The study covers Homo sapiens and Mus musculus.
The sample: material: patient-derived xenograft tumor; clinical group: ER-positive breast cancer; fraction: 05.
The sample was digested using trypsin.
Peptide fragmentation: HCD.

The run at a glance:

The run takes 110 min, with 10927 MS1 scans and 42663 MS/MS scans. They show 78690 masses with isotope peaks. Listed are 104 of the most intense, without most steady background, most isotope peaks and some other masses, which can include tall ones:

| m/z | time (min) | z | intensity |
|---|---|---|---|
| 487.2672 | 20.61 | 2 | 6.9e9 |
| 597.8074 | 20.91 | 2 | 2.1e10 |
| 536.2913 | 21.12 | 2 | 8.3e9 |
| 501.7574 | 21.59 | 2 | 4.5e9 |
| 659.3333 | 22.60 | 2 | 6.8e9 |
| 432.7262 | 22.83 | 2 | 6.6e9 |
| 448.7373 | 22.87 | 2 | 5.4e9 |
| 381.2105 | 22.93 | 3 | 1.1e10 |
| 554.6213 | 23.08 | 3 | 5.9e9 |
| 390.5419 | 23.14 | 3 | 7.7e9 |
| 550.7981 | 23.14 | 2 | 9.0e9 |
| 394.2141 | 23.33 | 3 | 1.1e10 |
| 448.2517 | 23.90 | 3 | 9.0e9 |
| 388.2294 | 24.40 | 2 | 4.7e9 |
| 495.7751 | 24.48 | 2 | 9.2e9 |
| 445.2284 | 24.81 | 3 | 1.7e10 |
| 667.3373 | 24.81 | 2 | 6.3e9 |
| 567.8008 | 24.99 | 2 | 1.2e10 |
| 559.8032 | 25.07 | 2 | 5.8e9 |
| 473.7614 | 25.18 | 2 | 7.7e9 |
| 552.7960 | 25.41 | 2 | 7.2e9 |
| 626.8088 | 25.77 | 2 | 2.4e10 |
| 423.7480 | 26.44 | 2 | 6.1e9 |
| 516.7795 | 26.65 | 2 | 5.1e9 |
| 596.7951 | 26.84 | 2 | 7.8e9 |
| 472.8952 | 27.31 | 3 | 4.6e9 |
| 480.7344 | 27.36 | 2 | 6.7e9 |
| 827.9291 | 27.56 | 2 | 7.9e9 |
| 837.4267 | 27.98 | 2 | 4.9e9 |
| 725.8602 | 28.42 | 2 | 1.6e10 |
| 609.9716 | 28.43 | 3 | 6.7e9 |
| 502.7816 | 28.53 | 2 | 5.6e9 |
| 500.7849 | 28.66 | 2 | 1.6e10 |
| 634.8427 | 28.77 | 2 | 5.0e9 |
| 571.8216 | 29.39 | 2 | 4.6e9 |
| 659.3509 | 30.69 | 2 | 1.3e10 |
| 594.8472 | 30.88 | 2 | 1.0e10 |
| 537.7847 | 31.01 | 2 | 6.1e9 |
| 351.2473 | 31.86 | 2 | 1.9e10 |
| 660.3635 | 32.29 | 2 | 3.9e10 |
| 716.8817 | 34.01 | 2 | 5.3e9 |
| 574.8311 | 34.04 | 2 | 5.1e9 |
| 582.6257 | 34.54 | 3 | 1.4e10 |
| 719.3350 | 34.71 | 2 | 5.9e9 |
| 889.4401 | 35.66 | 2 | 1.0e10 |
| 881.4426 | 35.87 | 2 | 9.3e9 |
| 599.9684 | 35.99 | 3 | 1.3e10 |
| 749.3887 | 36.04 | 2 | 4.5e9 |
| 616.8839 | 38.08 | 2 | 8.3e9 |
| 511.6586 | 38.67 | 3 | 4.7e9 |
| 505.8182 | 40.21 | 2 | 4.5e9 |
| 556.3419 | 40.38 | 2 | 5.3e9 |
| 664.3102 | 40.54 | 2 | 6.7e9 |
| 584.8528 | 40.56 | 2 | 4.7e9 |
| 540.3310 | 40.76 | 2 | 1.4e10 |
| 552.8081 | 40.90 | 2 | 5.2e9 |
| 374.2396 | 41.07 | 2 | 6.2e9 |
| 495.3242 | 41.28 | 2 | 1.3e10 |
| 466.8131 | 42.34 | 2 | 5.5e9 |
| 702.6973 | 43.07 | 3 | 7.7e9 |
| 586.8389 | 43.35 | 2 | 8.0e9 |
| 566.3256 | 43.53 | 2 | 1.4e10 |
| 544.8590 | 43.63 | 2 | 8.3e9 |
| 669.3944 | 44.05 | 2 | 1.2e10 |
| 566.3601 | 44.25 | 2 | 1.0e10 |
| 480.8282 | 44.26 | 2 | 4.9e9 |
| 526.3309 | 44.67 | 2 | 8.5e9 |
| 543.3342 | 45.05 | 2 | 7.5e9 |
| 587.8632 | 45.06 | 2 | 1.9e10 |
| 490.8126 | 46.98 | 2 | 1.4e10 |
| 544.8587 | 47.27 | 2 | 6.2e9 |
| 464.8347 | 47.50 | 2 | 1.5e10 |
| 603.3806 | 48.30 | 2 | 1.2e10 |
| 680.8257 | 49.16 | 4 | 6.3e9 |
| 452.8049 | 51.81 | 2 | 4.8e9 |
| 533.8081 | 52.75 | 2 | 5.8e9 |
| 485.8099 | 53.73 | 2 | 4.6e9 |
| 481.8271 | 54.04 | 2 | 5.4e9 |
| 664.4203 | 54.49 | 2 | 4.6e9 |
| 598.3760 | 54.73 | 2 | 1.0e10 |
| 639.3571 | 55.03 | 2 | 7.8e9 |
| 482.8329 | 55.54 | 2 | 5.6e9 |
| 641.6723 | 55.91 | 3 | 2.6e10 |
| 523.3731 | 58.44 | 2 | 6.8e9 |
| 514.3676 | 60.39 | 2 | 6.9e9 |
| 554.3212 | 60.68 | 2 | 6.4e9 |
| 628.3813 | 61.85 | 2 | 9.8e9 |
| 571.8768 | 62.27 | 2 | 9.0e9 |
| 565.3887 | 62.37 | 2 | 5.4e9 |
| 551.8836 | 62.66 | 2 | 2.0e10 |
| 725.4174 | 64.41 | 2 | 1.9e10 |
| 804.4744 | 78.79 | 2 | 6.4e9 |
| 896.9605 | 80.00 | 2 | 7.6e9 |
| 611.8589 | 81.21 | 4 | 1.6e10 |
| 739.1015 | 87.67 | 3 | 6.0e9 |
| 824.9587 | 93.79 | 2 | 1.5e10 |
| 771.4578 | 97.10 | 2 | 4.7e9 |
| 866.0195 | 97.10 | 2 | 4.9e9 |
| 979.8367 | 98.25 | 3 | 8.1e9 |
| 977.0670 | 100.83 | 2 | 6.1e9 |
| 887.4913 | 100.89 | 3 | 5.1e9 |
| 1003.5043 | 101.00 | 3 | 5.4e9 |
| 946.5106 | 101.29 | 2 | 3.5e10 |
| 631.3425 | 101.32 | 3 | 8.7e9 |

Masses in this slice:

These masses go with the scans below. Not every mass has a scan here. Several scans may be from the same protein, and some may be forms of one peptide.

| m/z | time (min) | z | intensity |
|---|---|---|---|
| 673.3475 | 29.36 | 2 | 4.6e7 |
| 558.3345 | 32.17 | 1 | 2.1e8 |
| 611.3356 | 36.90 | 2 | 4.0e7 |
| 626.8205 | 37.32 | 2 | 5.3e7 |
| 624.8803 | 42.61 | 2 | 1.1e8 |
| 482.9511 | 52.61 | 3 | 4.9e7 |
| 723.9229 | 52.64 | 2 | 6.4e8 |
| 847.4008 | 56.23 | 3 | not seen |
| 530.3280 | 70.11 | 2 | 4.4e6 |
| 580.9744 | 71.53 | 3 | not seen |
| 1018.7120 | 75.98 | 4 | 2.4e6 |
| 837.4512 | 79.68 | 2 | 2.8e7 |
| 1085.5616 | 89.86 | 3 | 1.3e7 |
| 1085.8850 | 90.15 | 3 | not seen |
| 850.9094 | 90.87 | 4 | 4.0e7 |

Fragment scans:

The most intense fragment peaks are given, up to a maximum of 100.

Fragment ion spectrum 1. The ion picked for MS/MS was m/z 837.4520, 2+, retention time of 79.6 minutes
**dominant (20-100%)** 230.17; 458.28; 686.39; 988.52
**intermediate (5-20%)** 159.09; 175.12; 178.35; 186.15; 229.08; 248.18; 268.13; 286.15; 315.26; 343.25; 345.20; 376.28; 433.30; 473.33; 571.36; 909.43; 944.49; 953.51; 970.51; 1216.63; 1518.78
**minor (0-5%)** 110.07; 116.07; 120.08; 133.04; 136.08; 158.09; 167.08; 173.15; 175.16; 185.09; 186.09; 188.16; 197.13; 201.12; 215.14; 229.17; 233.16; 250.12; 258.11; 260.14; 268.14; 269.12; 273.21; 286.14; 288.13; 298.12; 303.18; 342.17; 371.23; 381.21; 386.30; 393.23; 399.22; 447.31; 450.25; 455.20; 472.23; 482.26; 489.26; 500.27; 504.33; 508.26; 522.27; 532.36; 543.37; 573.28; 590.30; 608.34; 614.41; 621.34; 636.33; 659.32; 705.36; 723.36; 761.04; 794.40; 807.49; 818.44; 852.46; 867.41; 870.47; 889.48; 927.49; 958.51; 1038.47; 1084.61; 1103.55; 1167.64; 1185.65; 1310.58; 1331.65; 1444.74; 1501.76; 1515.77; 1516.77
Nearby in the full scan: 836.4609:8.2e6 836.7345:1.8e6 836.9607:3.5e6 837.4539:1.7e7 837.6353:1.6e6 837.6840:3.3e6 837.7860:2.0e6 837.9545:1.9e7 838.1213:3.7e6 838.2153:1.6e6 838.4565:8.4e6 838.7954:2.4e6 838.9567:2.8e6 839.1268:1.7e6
Proposed sequence: (+229.16)-LDIDPSTITWQR
Conf.: 99%
Protein: Monofunctional C1-tetrahydrofolate synthase, mitochondrial (MTHFD1L, Q6UB35)
Labelled peaks: [(175.12, "y1"), (303.18, "y2"), (489.26, "y3"), (590.30, "y4"), (988.52, "y8"), (1103.55, "y9"), (1216.63, "y10"), (1331.65, "y11"), (343.25, "b1"), (458.28, "b2"), (571.36, "b3"), (686.39, "b4"), (870.47, "b6"), (1084.61, "b8"), (1185.65, "b9"), (158.09, "y1-NH3"), (286.15, "y2-NH3"), (472.23, "y3-NH3"), (573.28, "y4-NH3"), (970.51, "y8-H2O"), (852.46, "b6-H2O"), (953.51, "b7-H2O"), (1167.64, "b9-H2O"), (315.26, "a1"), (543.37, "a3"), (167.08, "internal PS-H2O"), (185.09, "internal PS"), (197.13, "internal TI-H2O"), (215.14, "internal TI"), (260.14, "internal TW-CO"), (268.13, "internal PST-H2O"), (286.14, "internal PST"), (288.13, "internal TW"), (399.22, "internal PSTI"), (500.27, "internal PSTIT"), (159.09, "imm W"), (230.17, "whole tag")]

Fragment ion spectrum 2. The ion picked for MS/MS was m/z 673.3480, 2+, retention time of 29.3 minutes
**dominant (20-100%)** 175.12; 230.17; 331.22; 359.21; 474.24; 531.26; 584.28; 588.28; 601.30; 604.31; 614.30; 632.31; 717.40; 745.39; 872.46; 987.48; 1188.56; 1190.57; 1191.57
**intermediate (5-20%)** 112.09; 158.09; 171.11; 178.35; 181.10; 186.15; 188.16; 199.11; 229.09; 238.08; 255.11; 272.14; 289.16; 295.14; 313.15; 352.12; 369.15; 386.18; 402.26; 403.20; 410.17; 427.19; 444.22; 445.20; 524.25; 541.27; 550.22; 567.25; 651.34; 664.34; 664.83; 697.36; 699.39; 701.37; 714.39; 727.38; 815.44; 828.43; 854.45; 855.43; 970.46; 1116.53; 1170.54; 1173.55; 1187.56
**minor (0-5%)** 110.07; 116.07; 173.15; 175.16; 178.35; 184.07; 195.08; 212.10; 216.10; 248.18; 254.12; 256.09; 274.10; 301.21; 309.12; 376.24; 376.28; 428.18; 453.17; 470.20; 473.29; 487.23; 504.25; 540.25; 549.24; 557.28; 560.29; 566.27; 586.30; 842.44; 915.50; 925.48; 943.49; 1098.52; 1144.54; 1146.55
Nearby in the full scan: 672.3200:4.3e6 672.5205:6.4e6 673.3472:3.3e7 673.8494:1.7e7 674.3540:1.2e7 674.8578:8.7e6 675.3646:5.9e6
Proposed sequence: (+229.16)-EDGTLPTNNR
Conf.: 99%
Protein: Testis-expressed protein 10 (TEX10, Q9NXF1)
Labelled peaks: [(175.12, "y1"), (289.16, "y2"), (403.20, "y3"), (504.25, "y4"), (601.30, "y5"), (714.39, "y6"), (815.44, "y7"), (872.46, "y8"), (987.48, "y9"), (359.21, "b1"), (474.24, "b2"), (531.26, "b3"), (632.31, "b4"), (745.39, "b5"), (842.44, "b6"), (943.49, "b7"), (158.09, "y1-NH3"), (272.14, "y2-NH3"), (386.18, "y3-NH3"), (487.23, "y4-NH3"), (584.28, "y5-NH3"), (697.36, "y6-NH3"), (854.45, "y8-H2O"), (855.43, "y8-NH3"), (970.46, "y9-NH3"), (614.30, "b4-H2O"), (727.38, "b5-H2O"), (925.48, "b7-H2O"), (331.22, "a1"), (604.31, "a4"), (717.40, "a5"), (915.50, "a7"), (664.34, "precursor-H2O^2"), (664.83, "precursor-NH3^2"), (171.11, "internal PT-CO"), (181.10, "internal PT-H2O"), (199.11, "internal PT"), (216.10, "internal TN"), (229.09, "internal NN"), (256.09, "internal DGT-H2O"), (274.10, "internal DGT"), (295.14, "internal PTN-H2O"), (313.15, "internal PTN"), (427.19, "internal PTNN"), (112.09, "imm R-NH3"), (230.17, "whole tag")]

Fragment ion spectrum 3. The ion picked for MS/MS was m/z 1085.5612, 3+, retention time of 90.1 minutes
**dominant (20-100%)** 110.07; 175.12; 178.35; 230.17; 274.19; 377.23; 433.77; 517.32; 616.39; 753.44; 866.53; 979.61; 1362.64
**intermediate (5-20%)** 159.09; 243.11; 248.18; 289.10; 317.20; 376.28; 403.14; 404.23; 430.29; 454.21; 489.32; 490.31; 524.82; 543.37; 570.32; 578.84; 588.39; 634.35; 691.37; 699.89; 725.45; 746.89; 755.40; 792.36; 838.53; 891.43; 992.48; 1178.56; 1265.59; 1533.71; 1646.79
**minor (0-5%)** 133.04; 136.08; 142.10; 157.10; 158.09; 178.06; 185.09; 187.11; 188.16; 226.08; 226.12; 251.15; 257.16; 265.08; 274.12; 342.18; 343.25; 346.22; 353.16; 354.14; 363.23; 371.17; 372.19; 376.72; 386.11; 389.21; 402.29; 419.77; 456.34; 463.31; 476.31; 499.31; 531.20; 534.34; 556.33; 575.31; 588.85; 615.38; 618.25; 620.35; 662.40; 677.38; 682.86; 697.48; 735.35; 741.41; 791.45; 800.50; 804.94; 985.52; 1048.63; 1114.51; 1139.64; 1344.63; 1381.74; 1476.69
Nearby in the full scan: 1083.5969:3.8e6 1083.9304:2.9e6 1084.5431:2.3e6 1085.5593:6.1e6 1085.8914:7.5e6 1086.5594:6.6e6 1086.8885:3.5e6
Proposed sequence: (+229.16)-SSLVHLLC(+57.02)QNQVLGNPSWTVGC(+57.02)SVDVR
Conf.: 99%
Protein: Rab-like protein 3 (RABL3, Q5HYI8)
Labelled peaks: [(175.12, "y1"), (274.19, "y2"), (389.21, "y3"), (575.31, "y5"), (735.35, "y6"), (792.36, "y7"), (891.43, "y8"), (992.48, "y9"), (1178.56, "y10"), (1265.59, "y11"), (1362.64, "y12"), (1476.69, "y13"), (1533.71, "y14"), (1646.79, "y15"), (317.20, "b1"), (404.23, "b2"), (517.32, "b3"), (616.39, "b4"), (753.44, "b5"), (377.23, "b5^2"), (866.53, "b6"), (433.77, "b6^2"), (979.61, "b7"), (490.31, "b7^2"), (1139.64, "b8"), (570.32, "b8^2"), (634.35, "b9^2"), (1381.74, "b10"), (691.37, "b10^2"), (755.40, "b11^2"), (804.94, "b12^2"), (158.09, "y1-NH3"), (257.16, "y2-NH3"), (372.19, "y3-NH3"), (1344.63, "y12-H2O"), (499.31, "b3-H2O"), (682.86, "b10-NH3^2"), (746.89, "b11-NH3^2"), (489.32, "a3"), (588.39, "a4"), (725.45, "a5"), (838.53, "a6"), (157.10, "internal VG"), (185.09, "internal PS"), (187.11, "internal SV"), (243.11, "internal QN"), (251.15, "internal HL"), (274.12, "internal LC(+57.02)"), (289.10, "internal C(+57.02)Q"), (342.18, "internal NQV"), (371.17, "internal QNQ"), (403.14, "internal C(+57.02)QN"), (531.20, "internal C(+57.02)QNQ"), (110.07, "imm H"), (133.04, "imm C(cam)"), (159.09, "imm W"), (230.17, "whole tag")]

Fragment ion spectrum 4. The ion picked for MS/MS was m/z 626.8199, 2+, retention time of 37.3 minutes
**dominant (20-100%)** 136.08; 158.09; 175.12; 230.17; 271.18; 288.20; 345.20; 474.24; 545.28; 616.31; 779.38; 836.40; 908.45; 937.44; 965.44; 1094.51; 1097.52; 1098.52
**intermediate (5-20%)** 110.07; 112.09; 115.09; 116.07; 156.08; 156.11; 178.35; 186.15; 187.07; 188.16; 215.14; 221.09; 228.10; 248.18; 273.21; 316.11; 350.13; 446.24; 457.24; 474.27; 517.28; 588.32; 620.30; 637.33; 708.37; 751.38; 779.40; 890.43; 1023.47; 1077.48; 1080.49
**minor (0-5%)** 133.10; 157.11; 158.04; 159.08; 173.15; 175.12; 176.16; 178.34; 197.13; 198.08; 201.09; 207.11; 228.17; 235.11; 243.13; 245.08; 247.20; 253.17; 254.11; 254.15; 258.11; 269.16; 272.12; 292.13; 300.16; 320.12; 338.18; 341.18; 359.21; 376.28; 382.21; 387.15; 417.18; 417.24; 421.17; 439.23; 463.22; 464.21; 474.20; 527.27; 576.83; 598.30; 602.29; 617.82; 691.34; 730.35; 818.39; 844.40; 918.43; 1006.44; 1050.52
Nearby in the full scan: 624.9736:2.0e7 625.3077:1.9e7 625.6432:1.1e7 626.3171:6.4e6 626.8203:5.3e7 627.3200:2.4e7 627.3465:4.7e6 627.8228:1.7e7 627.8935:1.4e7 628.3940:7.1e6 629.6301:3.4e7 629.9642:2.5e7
Proposed sequence: (+229.16)-DEAAYGELR
Conf.: 99%
Protein: Proteasome activator complex subunit 2 (PSME2, Q9UL46)
Labelled peaks: [(175.12, "y1"), (288.20, "y2"), (417.24, "y3"), (474.27, "y4"), (637.33, "y5"), (708.37, "y6"), (779.40, "y7"), (908.45, "y8"), (345.20, "b1"), (474.24, "b2"), (545.28, "b3"), (616.31, "b4"), (779.38, "b5"), (836.40, "b6"), (965.44, "b7"), (157.11, "y1-H2O"), (158.09, "y1-NH3"), (271.18, "y2-NH3"), (457.24, "y4-NH3"), (620.30, "y5-NH3"), (691.34, "y6-NH3"), (890.43, "y8-H2O"), (527.27, "b3-H2O"), (598.30, "b4-H2O"), (818.39, "b6-H2O"), (446.24, "a2"), (517.28, "a3"), (588.32, "a4"), (751.38, "a5"), (937.44, "a7"), (617.82, "precursor-H2O^2"), (159.08, "internal GE-CO"), (187.07, "internal GE"), (201.09, "internal EA"), (207.11, "internal AY-CO"), (215.14, "internal EL-CO"), (221.09, "internal YG"), (235.11, "internal AY"), (243.13, "internal EL"), (254.11, "internal EAA-H2O"), (272.12, "internal EAA"), (292.13, "internal AYG"), (300.16, "internal GEL"), (350.13, "internal YGE"), (421.17, "internal AYGE"), (463.22, "internal YGEL"), (112.09, "imm R-NH3"), (136.08, "imm Y"), (230.17, "whole tag")]

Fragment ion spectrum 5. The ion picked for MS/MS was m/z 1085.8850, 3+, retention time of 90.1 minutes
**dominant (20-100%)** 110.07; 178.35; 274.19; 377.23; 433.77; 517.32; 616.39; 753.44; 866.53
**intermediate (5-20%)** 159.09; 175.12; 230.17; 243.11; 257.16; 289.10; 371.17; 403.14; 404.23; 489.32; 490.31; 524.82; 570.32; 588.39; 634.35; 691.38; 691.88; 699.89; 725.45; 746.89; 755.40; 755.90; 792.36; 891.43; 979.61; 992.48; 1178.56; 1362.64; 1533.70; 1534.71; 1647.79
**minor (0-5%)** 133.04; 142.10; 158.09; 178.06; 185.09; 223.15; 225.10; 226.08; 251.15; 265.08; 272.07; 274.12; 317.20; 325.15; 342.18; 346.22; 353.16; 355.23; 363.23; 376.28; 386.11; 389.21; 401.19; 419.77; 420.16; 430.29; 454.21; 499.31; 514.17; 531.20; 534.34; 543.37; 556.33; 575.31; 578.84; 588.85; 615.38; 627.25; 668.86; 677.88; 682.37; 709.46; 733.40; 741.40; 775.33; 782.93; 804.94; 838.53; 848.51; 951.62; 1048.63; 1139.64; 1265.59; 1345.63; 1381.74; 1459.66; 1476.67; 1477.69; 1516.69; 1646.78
Proposed sequence: (+229.16)-SSLVHLLC(+57.02)QNQVLGNPSWTVGC(+57.02)SVDVR via the M+1 peak
Conf.: 75%
Lower-ranked matches: (+229.16)-SSLVHLLC(+57.02)QNQVLGN(+0.98)PSWTVGC(+57.02)SVDVR, 5%
Protein: Rab-like protein 3 (RABL3, Q5HYI8), if the peptide is right
Labelled peaks (best match): [(175.12, "y1"), (274.19, "y2"), (389.21, "y3"), (575.31, "y5"), (792.36, "y7"), (891.43, "y8"), (992.48, "y9"), (1178.56, "y10"), (1265.59, "y11"), (1362.64, "y12"), (1533.70, "y14"), (1646.78, "y15"), (317.20, "b1"), (404.23, "b2"), (517.32, "b3"), (616.39, "b4"), (753.44, "b5"), (377.23, "b5^2"), (866.53, "b6"), (433.77, "b6^2"), (979.61, "b7"), (490.31, "b7^2"), (1139.64, "b8"), (570.32, "b8^2"), (634.35, "b9^2"), (1381.74, "b10"), (691.38, "b10^2"), (755.40, "b11^2"), (804.94, "b12^2"), (158.09, "y1-NH3"), (257.16, "y2-NH3"), (775.33, "y7-NH3"), (1459.66, "y13-NH3"), (1516.69, "y14-NH3"), (499.31, "b3-H2O"), (848.51, "b6-H2O"), (682.37, "b10-H2O^2"), (746.89, "b11-NH3^2"), (489.32, "a3"), (588.39, "a4"), (725.45, "a5"), (838.53, "a6"), (951.62, "a7"), (185.09, "internal PS"), (223.15, "internal HL-CO"), (243.11, "internal QN"), (251.15, "internal HL"), (274.12, "internal LC(+57.02)"), (289.10, "internal C(+57.02)Q"), (342.18, "internal NQV"), (371.17, "internal QNQ"), (403.14, "internal C(+57.02)QN"), (531.20, "internal C(+57.02)QNQ"), (110.07, "imm H"), (133.04, "imm C(cam)"), (159.09, "imm W"), (230.17, "whole tag"), (691.88, "b10^2 isotope"), (755.90, "b11^2 isotope"), (1534.71, "y14 isotope"), (1647.79, "y15 isotope")]

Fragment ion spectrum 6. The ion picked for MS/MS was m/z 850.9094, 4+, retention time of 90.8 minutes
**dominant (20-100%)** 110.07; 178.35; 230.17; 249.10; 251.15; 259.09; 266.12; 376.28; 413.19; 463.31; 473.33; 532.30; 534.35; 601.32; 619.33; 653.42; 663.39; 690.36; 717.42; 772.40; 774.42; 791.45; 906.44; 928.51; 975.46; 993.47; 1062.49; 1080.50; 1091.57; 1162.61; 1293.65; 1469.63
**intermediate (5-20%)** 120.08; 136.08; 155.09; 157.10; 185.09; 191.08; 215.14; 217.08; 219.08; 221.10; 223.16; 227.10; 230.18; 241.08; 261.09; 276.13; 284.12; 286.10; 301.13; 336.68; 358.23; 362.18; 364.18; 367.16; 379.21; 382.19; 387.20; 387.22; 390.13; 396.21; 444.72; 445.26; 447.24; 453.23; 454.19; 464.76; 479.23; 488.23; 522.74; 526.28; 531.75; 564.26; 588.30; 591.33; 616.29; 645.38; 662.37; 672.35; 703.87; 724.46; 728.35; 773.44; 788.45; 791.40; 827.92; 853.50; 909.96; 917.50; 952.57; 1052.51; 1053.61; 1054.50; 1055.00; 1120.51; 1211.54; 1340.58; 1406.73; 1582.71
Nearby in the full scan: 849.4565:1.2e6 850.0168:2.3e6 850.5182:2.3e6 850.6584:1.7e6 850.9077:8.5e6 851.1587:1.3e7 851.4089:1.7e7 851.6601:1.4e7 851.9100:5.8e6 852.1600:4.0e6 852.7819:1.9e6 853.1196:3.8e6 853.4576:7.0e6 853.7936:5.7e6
Proposed sequence: (+229.16)-QSSSATDSSMEEIFQHLMAYHQEASK(+229.16)
Conf.: 99%
Protein: Interferon-induced GTP-binding protein Mx1 (MX1, P20591)
Labelled peaks: [(376.28, "y1"), (463.31, "y2"), (534.35, "y3"), (663.39, "y4"), (791.45, "y5"), (928.51, "y6"), (464.76, "y6^2"), (1091.57, "y7"), (1162.61, "y8"), (1293.65, "y9"), (1406.73, "y10"), (703.87, "y10^2"), (772.40, "y11^2"), (909.96, "y13^2"), (358.23, "b1"), (445.26, "b2"), (532.30, "b3"), (619.33, "b4"), (690.36, "b5"), (791.40, "b6"), (906.44, "b7"), (993.47, "b8"), (1080.50, "b9"), (1211.54, "b10"), (1340.58, "b11"), (1469.63, "b12"), (1582.71, "b13"), (1054.50, "b17^2"), (223.16, "y2-H2O^2"), (645.38, "y4-H2O"), (773.44, "y5-H2O"), (774.42, "y5-NH3"), (387.22, "y5-H2O^2"), (827.92, "y12-NH3^2"), (601.32, "b4-H2O"), (672.35, "b5-H2O"), (975.46, "b8-H2O"), (1062.49, "b9-H2O"), (591.33, "a4"), (662.37, "a5"), (1052.51, "a9"), (191.08, "internal SM-CO"), (217.08, "internal TD"), (219.08, "internal SM"), (241.08, "internal EE-H2O"), (251.15, "internal HL"), (259.09, "internal EE"), (261.09, "internal ME"), (266.12, "internal QH"), (276.13, "internal FQ"), (301.13, "internal YH"), (379.21, "internal QHL"), (382.19, "internal HLM"), (390.13, "internal MEE"), (413.19, "internal FQH"), (453.23, "internal HLMA"), (526.28, "internal IFQH"), (110.07, "imm H"), (120.08, "imm F"), (136.08, "imm Y"), (230.17, "whole tag"), (1055.00, "b17^2 isotope")]

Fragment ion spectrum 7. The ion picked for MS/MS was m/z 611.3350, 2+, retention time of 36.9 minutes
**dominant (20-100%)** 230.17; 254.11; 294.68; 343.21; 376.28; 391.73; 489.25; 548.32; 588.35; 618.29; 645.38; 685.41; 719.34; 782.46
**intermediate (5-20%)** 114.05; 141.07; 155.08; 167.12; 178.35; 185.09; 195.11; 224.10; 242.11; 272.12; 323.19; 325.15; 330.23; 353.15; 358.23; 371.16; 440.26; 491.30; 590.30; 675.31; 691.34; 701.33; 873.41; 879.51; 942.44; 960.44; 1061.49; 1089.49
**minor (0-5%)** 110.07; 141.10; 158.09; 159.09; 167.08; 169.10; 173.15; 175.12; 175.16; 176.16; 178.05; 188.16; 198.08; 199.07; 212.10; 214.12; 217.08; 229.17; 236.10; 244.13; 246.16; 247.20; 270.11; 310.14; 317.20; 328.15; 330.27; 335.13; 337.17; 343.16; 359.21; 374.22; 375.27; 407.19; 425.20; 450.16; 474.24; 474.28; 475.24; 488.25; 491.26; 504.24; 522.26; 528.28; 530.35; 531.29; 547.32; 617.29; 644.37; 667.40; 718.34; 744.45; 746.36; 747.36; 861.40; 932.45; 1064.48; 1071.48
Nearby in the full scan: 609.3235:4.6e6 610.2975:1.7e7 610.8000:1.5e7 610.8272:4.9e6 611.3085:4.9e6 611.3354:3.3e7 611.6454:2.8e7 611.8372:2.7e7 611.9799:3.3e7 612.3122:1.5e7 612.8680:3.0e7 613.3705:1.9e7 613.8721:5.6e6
Proposed sequence: (+42.01)-AASAPPPPDK(+229.16)
Conf.: 99%
Protein: Pygopus homolog 2 (PYGO2, Q9BRQ0)
Labelled peaks: [(376.28, "y1"), (491.30, "y2"), (588.35, "y3"), (685.41, "y4"), (782.46, "y5"), (391.73, "y5^2"), (879.51, "y6"), (440.26, "y6^2"), (114.05, "b1"), (185.09, "b2"), (272.12, "b3"), (343.16, "b4"), (474.28, "y2-NH3"), (667.40, "y4-H2O"), (167.08, "b2-H2O"), (254.11, "b3-H2O"), (325.15, "b4-H2O"), (244.13, "a3"), (141.10, "internal AP-CO"), (167.12, "internal PP-CO"), (169.10, "internal AP"), (195.11, "internal PP"), (310.14, "internal PPD"), (407.19, "internal PPPD"), (504.24, "internal PPPPD"), (230.17, "whole tag")]

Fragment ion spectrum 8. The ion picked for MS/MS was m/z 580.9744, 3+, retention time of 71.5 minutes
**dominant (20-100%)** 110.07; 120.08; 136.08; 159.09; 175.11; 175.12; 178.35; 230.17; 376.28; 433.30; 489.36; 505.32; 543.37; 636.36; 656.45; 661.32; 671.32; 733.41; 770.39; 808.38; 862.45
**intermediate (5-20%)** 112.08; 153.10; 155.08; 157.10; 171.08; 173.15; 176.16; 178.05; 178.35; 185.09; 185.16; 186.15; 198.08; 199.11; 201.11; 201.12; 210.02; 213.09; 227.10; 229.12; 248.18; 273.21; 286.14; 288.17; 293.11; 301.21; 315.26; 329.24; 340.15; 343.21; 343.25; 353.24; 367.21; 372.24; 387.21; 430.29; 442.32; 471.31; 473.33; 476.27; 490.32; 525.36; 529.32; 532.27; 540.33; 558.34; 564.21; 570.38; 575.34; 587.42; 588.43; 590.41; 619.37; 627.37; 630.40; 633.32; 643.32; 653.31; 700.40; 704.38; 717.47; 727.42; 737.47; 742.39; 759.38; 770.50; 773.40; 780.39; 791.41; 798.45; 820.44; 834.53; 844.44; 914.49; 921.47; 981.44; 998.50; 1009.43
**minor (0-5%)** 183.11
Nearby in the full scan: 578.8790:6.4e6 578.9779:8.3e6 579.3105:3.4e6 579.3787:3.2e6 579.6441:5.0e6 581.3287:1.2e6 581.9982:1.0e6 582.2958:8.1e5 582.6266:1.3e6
Proposed sequence: (+229.16)-GMNEFISPMEK(+229.16)
Conf.: 99%
Protein: Vacuolar protein sorting-associated protein 8 homolog (VPS8, Q8N3P4)
Labelled peaks: [(376.28, "y1"), (505.32, "y2"), (636.36, "y3"), (733.41, "y4"), (367.21, "y4^2"), (820.44, "y5"), (532.27, "b3"), (661.32, "b4"), (808.38, "b5"), (921.47, "b6"), (633.32, "a4"), (780.39, "a5"), (120.08, "imm F"), (230.17, "whole tag")]

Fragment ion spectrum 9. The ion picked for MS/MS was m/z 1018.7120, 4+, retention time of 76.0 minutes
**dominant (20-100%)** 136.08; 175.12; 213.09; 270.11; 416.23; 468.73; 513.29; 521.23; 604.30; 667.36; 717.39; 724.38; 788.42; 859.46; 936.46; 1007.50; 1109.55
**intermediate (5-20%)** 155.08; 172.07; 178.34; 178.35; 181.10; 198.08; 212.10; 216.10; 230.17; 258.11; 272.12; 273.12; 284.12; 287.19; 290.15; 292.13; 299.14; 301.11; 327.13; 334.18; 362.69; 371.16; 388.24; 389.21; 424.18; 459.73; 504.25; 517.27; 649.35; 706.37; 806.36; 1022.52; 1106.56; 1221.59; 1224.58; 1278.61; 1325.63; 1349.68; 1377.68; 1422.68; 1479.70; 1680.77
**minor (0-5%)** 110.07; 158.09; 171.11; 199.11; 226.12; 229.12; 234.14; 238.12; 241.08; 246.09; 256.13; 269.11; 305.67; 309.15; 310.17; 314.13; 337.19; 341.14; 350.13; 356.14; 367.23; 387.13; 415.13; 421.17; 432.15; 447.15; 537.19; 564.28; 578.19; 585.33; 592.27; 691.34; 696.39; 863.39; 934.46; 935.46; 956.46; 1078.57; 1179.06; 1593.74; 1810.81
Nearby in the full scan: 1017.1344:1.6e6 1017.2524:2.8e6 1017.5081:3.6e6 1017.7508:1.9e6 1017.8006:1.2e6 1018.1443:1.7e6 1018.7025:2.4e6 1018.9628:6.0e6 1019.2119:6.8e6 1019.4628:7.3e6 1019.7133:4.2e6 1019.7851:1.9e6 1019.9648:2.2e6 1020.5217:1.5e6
Proposed sequence: unidentified

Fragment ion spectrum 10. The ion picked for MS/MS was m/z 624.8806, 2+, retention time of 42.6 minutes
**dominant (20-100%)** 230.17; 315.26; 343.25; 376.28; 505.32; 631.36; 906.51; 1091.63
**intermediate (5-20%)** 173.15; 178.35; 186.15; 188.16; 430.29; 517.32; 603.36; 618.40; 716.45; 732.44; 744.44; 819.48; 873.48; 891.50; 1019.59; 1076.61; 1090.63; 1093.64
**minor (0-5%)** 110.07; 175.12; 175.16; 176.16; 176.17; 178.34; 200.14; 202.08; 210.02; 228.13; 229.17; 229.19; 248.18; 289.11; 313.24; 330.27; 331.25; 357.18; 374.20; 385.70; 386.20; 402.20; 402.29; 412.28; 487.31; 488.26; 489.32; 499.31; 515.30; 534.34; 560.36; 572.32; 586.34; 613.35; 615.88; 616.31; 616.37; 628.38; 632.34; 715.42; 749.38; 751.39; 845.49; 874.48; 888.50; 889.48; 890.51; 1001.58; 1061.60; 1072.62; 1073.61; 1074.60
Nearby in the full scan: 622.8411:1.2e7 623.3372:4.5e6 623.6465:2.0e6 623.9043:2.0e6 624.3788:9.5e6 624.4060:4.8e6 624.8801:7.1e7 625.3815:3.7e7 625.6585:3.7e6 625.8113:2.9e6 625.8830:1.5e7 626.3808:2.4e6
Proposed sequence: (+229.16)-ISSNLEK(+229.16)
Conf.: 65%
Lower-ranked matches: (+229.16)-LSSNIEK(+229.16), 35%
Protein: Proteasome activator complex subunit 2 (PSME2, Q9UL46) (or a close relative)
Labelled peaks (best match): [(376.28, "y1"), (505.32, "y2"), (618.40, "y3"), (732.44, "y4"), (819.48, "y5"), (906.51, "y6"), (343.25, "b1"), (430.29, "b2"), (517.32, "b3"), (631.36, "b4"), (744.44, "b5"), (873.48, "b6"), (487.31, "y2-H2O"), (715.42, "y4-NH3"), (888.50, "y6-H2O"), (889.48, "y6-NH3"), (412.28, "b2-H2O"), (499.31, "b3-H2O"), (613.35, "b4-H2O"), (315.26, "a1"), (402.29, "a2"), (489.32, "a3"), (603.36, "a4"), (716.45, "a5"), (845.49, "a6"), (615.88, "precursor-H2O^2"), (616.37, "precursor-NH3^2"), (200.14, "internal NL-CO"), (202.08, "internal SN"), (228.13, "internal NL"), (289.11, "internal SSN"), (357.18, "internal NLE"), (402.20, "internal SSNL"), (230.17, "whole tag")]

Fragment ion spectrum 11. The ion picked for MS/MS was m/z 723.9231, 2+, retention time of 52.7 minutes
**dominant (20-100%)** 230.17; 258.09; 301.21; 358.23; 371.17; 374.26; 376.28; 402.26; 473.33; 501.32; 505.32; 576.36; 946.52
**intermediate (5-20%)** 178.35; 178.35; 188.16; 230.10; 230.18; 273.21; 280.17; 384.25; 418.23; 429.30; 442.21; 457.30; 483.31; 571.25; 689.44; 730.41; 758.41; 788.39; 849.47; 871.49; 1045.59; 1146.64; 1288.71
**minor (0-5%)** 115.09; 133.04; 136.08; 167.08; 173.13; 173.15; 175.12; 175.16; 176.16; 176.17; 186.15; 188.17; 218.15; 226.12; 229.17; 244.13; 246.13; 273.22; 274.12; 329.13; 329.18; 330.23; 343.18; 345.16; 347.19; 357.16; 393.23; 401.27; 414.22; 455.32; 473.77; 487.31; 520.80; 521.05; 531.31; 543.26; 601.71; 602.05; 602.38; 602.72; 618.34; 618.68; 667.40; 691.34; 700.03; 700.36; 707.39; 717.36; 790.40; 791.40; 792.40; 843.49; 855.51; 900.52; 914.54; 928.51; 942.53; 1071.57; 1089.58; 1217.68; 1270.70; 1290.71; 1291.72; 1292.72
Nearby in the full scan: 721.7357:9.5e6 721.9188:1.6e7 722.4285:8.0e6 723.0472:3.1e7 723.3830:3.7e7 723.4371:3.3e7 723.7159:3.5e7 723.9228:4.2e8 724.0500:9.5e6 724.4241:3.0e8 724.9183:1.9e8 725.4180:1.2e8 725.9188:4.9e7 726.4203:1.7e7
Proposed sequence: (+229.16)-ATVPC(+57.02)LAEK(+229.16)
Conf.: 99%
Protein: Interferon-induced GTP-binding protein Mx1 (MX1, P20591)
Labelled peaks: [(376.28, "y1"), (505.32, "y2"), (576.36, "y3"), (689.44, "y4"), (849.47, "y5"), (946.52, "y6"), (473.77, "y6^2"), (1045.59, "y7"), (1146.64, "y8"), (301.21, "b1"), (402.26, "b2"), (501.32, "b3"), (758.41, "b5"), (871.49, "b6"), (942.53, "b7"), (1071.57, "b8"), (487.31, "y2-H2O"), (928.51, "y6-H2O"), (384.25, "b2-H2O"), (483.31, "b3-H2O"), (273.21, "a1"), (374.26, "a2"), (473.33, "a3"), (730.41, "a5"), (843.49, "a6"), (914.54, "a7"), (230.10, "internal PC(+57.02)-CO"), (246.13, "internal C(+57.02)L-CO"), (258.09, "internal PC(+57.02)"), (274.12, "internal C(+57.02)L"), (345.16, "internal C(+57.02)LA"), (357.16, "internal VPC(+57.02)"), (371.17, "internal PC(+57.02)L"), (442.21, "internal PC(+57.02)LA"), (571.25, "internal PC(+57.02)LAE"), (133.04, "imm C(cam)"), (230.17, "whole tag")]

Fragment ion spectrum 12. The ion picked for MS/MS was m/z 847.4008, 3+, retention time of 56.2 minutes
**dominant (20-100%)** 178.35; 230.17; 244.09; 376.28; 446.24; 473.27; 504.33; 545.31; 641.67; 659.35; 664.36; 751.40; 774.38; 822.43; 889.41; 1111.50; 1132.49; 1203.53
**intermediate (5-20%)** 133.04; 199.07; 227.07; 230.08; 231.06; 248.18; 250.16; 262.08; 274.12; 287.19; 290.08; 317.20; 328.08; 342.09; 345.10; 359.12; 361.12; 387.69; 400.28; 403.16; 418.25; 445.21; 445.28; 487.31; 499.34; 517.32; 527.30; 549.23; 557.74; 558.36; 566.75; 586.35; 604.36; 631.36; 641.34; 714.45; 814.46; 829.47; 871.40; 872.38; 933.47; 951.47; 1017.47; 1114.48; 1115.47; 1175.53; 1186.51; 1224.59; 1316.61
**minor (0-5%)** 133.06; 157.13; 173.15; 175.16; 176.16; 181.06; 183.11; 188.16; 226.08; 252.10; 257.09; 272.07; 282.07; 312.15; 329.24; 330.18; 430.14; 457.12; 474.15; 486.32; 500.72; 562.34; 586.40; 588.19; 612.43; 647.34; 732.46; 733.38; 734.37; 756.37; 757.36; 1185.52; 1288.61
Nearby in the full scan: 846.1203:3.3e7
Proposed sequence: (+229.16)-SEVNDDQDAILC(+57.02)EASC(+57.02)QK(+229.16)
Conf.: 99%
Protein: Pygopus homolog 2 (PYGO2, Q9BRQ0)
Labelled peaks: [(376.28, "y1"), (504.33, "y2"), (664.36, "y3"), (751.40, "y4"), (822.43, "y5"), (951.47, "y6"), (1111.50, "y7"), (1224.59, "y8"), (317.20, "b1"), (446.24, "b2"), (545.31, "b3"), (659.35, "b4"), (774.38, "b5"), (889.41, "b6"), (1017.47, "b7"), (1132.49, "b8"), (1203.53, "b9"), (1316.61, "b10"), (486.32, "y2-H2O"), (487.31, "y2-NH3"), (647.34, "y3-NH3"), (733.38, "y4-H2O"), (734.37, "y4-NH3"), (933.47, "y6-H2O"), (527.30, "b3-H2O"), (641.34, "b4-H2O"), (756.37, "b5-H2O"), (757.36, "b5-NH3"), (871.40, "b6-H2O"), (872.38, "b6-NH3"), (1114.48, "b8-H2O"), (1115.47, "b8-NH3"), (1185.52, "b9-H2O"), (1186.51, "b9-NH3"), (418.25, "a2"), (517.32, "a3"), (631.36, "a4"), (1175.53, "a9"), (1288.61, "a10"), (230.08, "internal ND"), (231.06, "internal DD"), (244.09, "internal DQ"), (262.08, "internal C(+57.02)E-CO"), (272.07, "internal C(+57.02)E-H2O"), (274.12, "internal LC(+57.02)"), (290.08, "internal C(+57.02)E"), (345.10, "internal NDD"), (359.12, "internal DDQ"), (361.12, "internal C(+57.02)EA"), (403.16, "internal LC(+57.02)E"), (474.15, "internal DDQD"), (133.04, "imm C(cam)"), (230.17, "whole tag")]

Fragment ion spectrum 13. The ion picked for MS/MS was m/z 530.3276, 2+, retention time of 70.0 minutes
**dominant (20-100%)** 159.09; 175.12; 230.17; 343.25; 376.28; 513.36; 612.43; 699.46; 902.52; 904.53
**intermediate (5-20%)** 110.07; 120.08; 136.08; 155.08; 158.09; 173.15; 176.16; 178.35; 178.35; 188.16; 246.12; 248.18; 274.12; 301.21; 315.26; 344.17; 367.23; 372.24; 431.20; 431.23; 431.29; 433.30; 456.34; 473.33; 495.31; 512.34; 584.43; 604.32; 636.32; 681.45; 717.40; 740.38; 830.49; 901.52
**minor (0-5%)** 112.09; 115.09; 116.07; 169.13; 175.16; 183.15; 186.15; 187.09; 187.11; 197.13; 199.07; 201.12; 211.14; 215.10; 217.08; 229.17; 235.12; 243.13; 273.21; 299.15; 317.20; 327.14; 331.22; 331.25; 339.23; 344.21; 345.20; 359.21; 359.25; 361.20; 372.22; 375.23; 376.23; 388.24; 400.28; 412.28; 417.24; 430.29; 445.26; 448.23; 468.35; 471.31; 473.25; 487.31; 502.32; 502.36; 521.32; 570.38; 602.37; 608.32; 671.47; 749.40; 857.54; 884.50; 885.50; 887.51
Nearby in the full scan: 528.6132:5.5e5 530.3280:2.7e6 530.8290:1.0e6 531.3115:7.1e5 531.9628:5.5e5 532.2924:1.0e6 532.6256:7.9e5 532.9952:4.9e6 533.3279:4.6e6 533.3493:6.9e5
Proposed sequence: (+229.16)-LLGVSWR
Conf.: 99%
Protein: Testis-expressed protein 10 (TEX10, Q9NXF1)
Labelled peaks: [(175.12, "y1"), (361.20, "y2"), (448.23, "y3"), (604.32, "y5"), (717.40, "y6"), (343.25, "b1"), (456.34, "b2"), (513.36, "b3"), (612.43, "b4"), (699.46, "b5"), (158.09, "y1-NH3"), (344.17, "y2-NH3"), (431.20, "y3-NH3"), (681.45, "b5-H2O"), (315.26, "a1"), (584.43, "a4"), (671.47, "a5"), (521.32, "precursor-H2O^2"), (112.09, "imm R-NH3"), (159.09, "imm W"), (230.17, "whole tag")]

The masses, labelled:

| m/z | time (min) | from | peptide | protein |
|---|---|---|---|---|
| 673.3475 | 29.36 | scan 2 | (+229.16)-EDGTLPTNNR | TEX10 |
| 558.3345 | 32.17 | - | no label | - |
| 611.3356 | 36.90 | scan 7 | (+42.01)-AASAPPPPDK(+229.16) | PYGO2 |
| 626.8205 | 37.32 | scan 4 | (+229.16)-DEAAYGELR | PSME2 |
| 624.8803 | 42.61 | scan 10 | (+229.16)-ISSNLEK(+229.16) (I or L uncertain) | PSME2 (or a close relative) |
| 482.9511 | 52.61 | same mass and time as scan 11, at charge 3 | (+229.16)-ATVPC(+57.02)LAEK(+229.16) | MX1 |
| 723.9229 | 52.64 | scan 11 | (+229.16)-ATVPC(+57.02)LAEK(+229.16) | MX1 |
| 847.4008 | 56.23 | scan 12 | (+229.16)-SEVNDDQDAILC(+57.02)EASC(+57.02)QK(+229.16) | PYGO2 |
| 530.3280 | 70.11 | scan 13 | (+229.16)-LLGVSWR | TEX10 |
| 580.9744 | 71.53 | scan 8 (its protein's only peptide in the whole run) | (+229.16)-GMNEFISPMEK(+229.16) | VPS8 (rests on one peptide) |
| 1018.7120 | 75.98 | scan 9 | no label | - |
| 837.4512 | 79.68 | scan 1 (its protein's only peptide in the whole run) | (+229.16)-LDIDPSTITWQR | MTHFD1L (rests on one peptide) |
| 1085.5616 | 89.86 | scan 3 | (+229.16)-SSLVHLLC(+57.02)QNQVLGNPSWTVGC(+57.02)SVDVR | RABL3 |
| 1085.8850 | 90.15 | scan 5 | (+229.16)-SSLVHLLC(+57.02)QNQVLGNPSWTVGC(+57.02)SVDVR via the M+1 peak (uncertain) | RABL3, if the peptide is right |
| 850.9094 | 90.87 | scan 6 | (+229.16)-QSSSATDSSMEEIFQHLMAYHQEASK(+229.16) | MX1 |

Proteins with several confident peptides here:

- Scans 2 and 13: 2 peptides of Testis-expressed protein 10 (TEX10, Q9NXF1). These scans cover residues 46-55 and 482-488 of its 929 residues.
- Scans 4 and 10: 2 peptides of Proteasome activator complex subunit 2 (PSME2, Q9UL46). These scans cover residues 195-203 and 220-226 of its 239 residues. 1 of the peptides could also come from a close relative.
- Scans 6 and 11: 2 peptides of Interferon-induced GTP-binding protein Mx1 (MX1, P20591). These scans cover residues 318-326 and 565-590 of its 662 residues.
- Scans 7 and 12: 2 peptides of Pygopus homolog 2 (PYGO2, Q9BRQ0). These scans cover residues 2-11 and 335-352 of its 406 residues.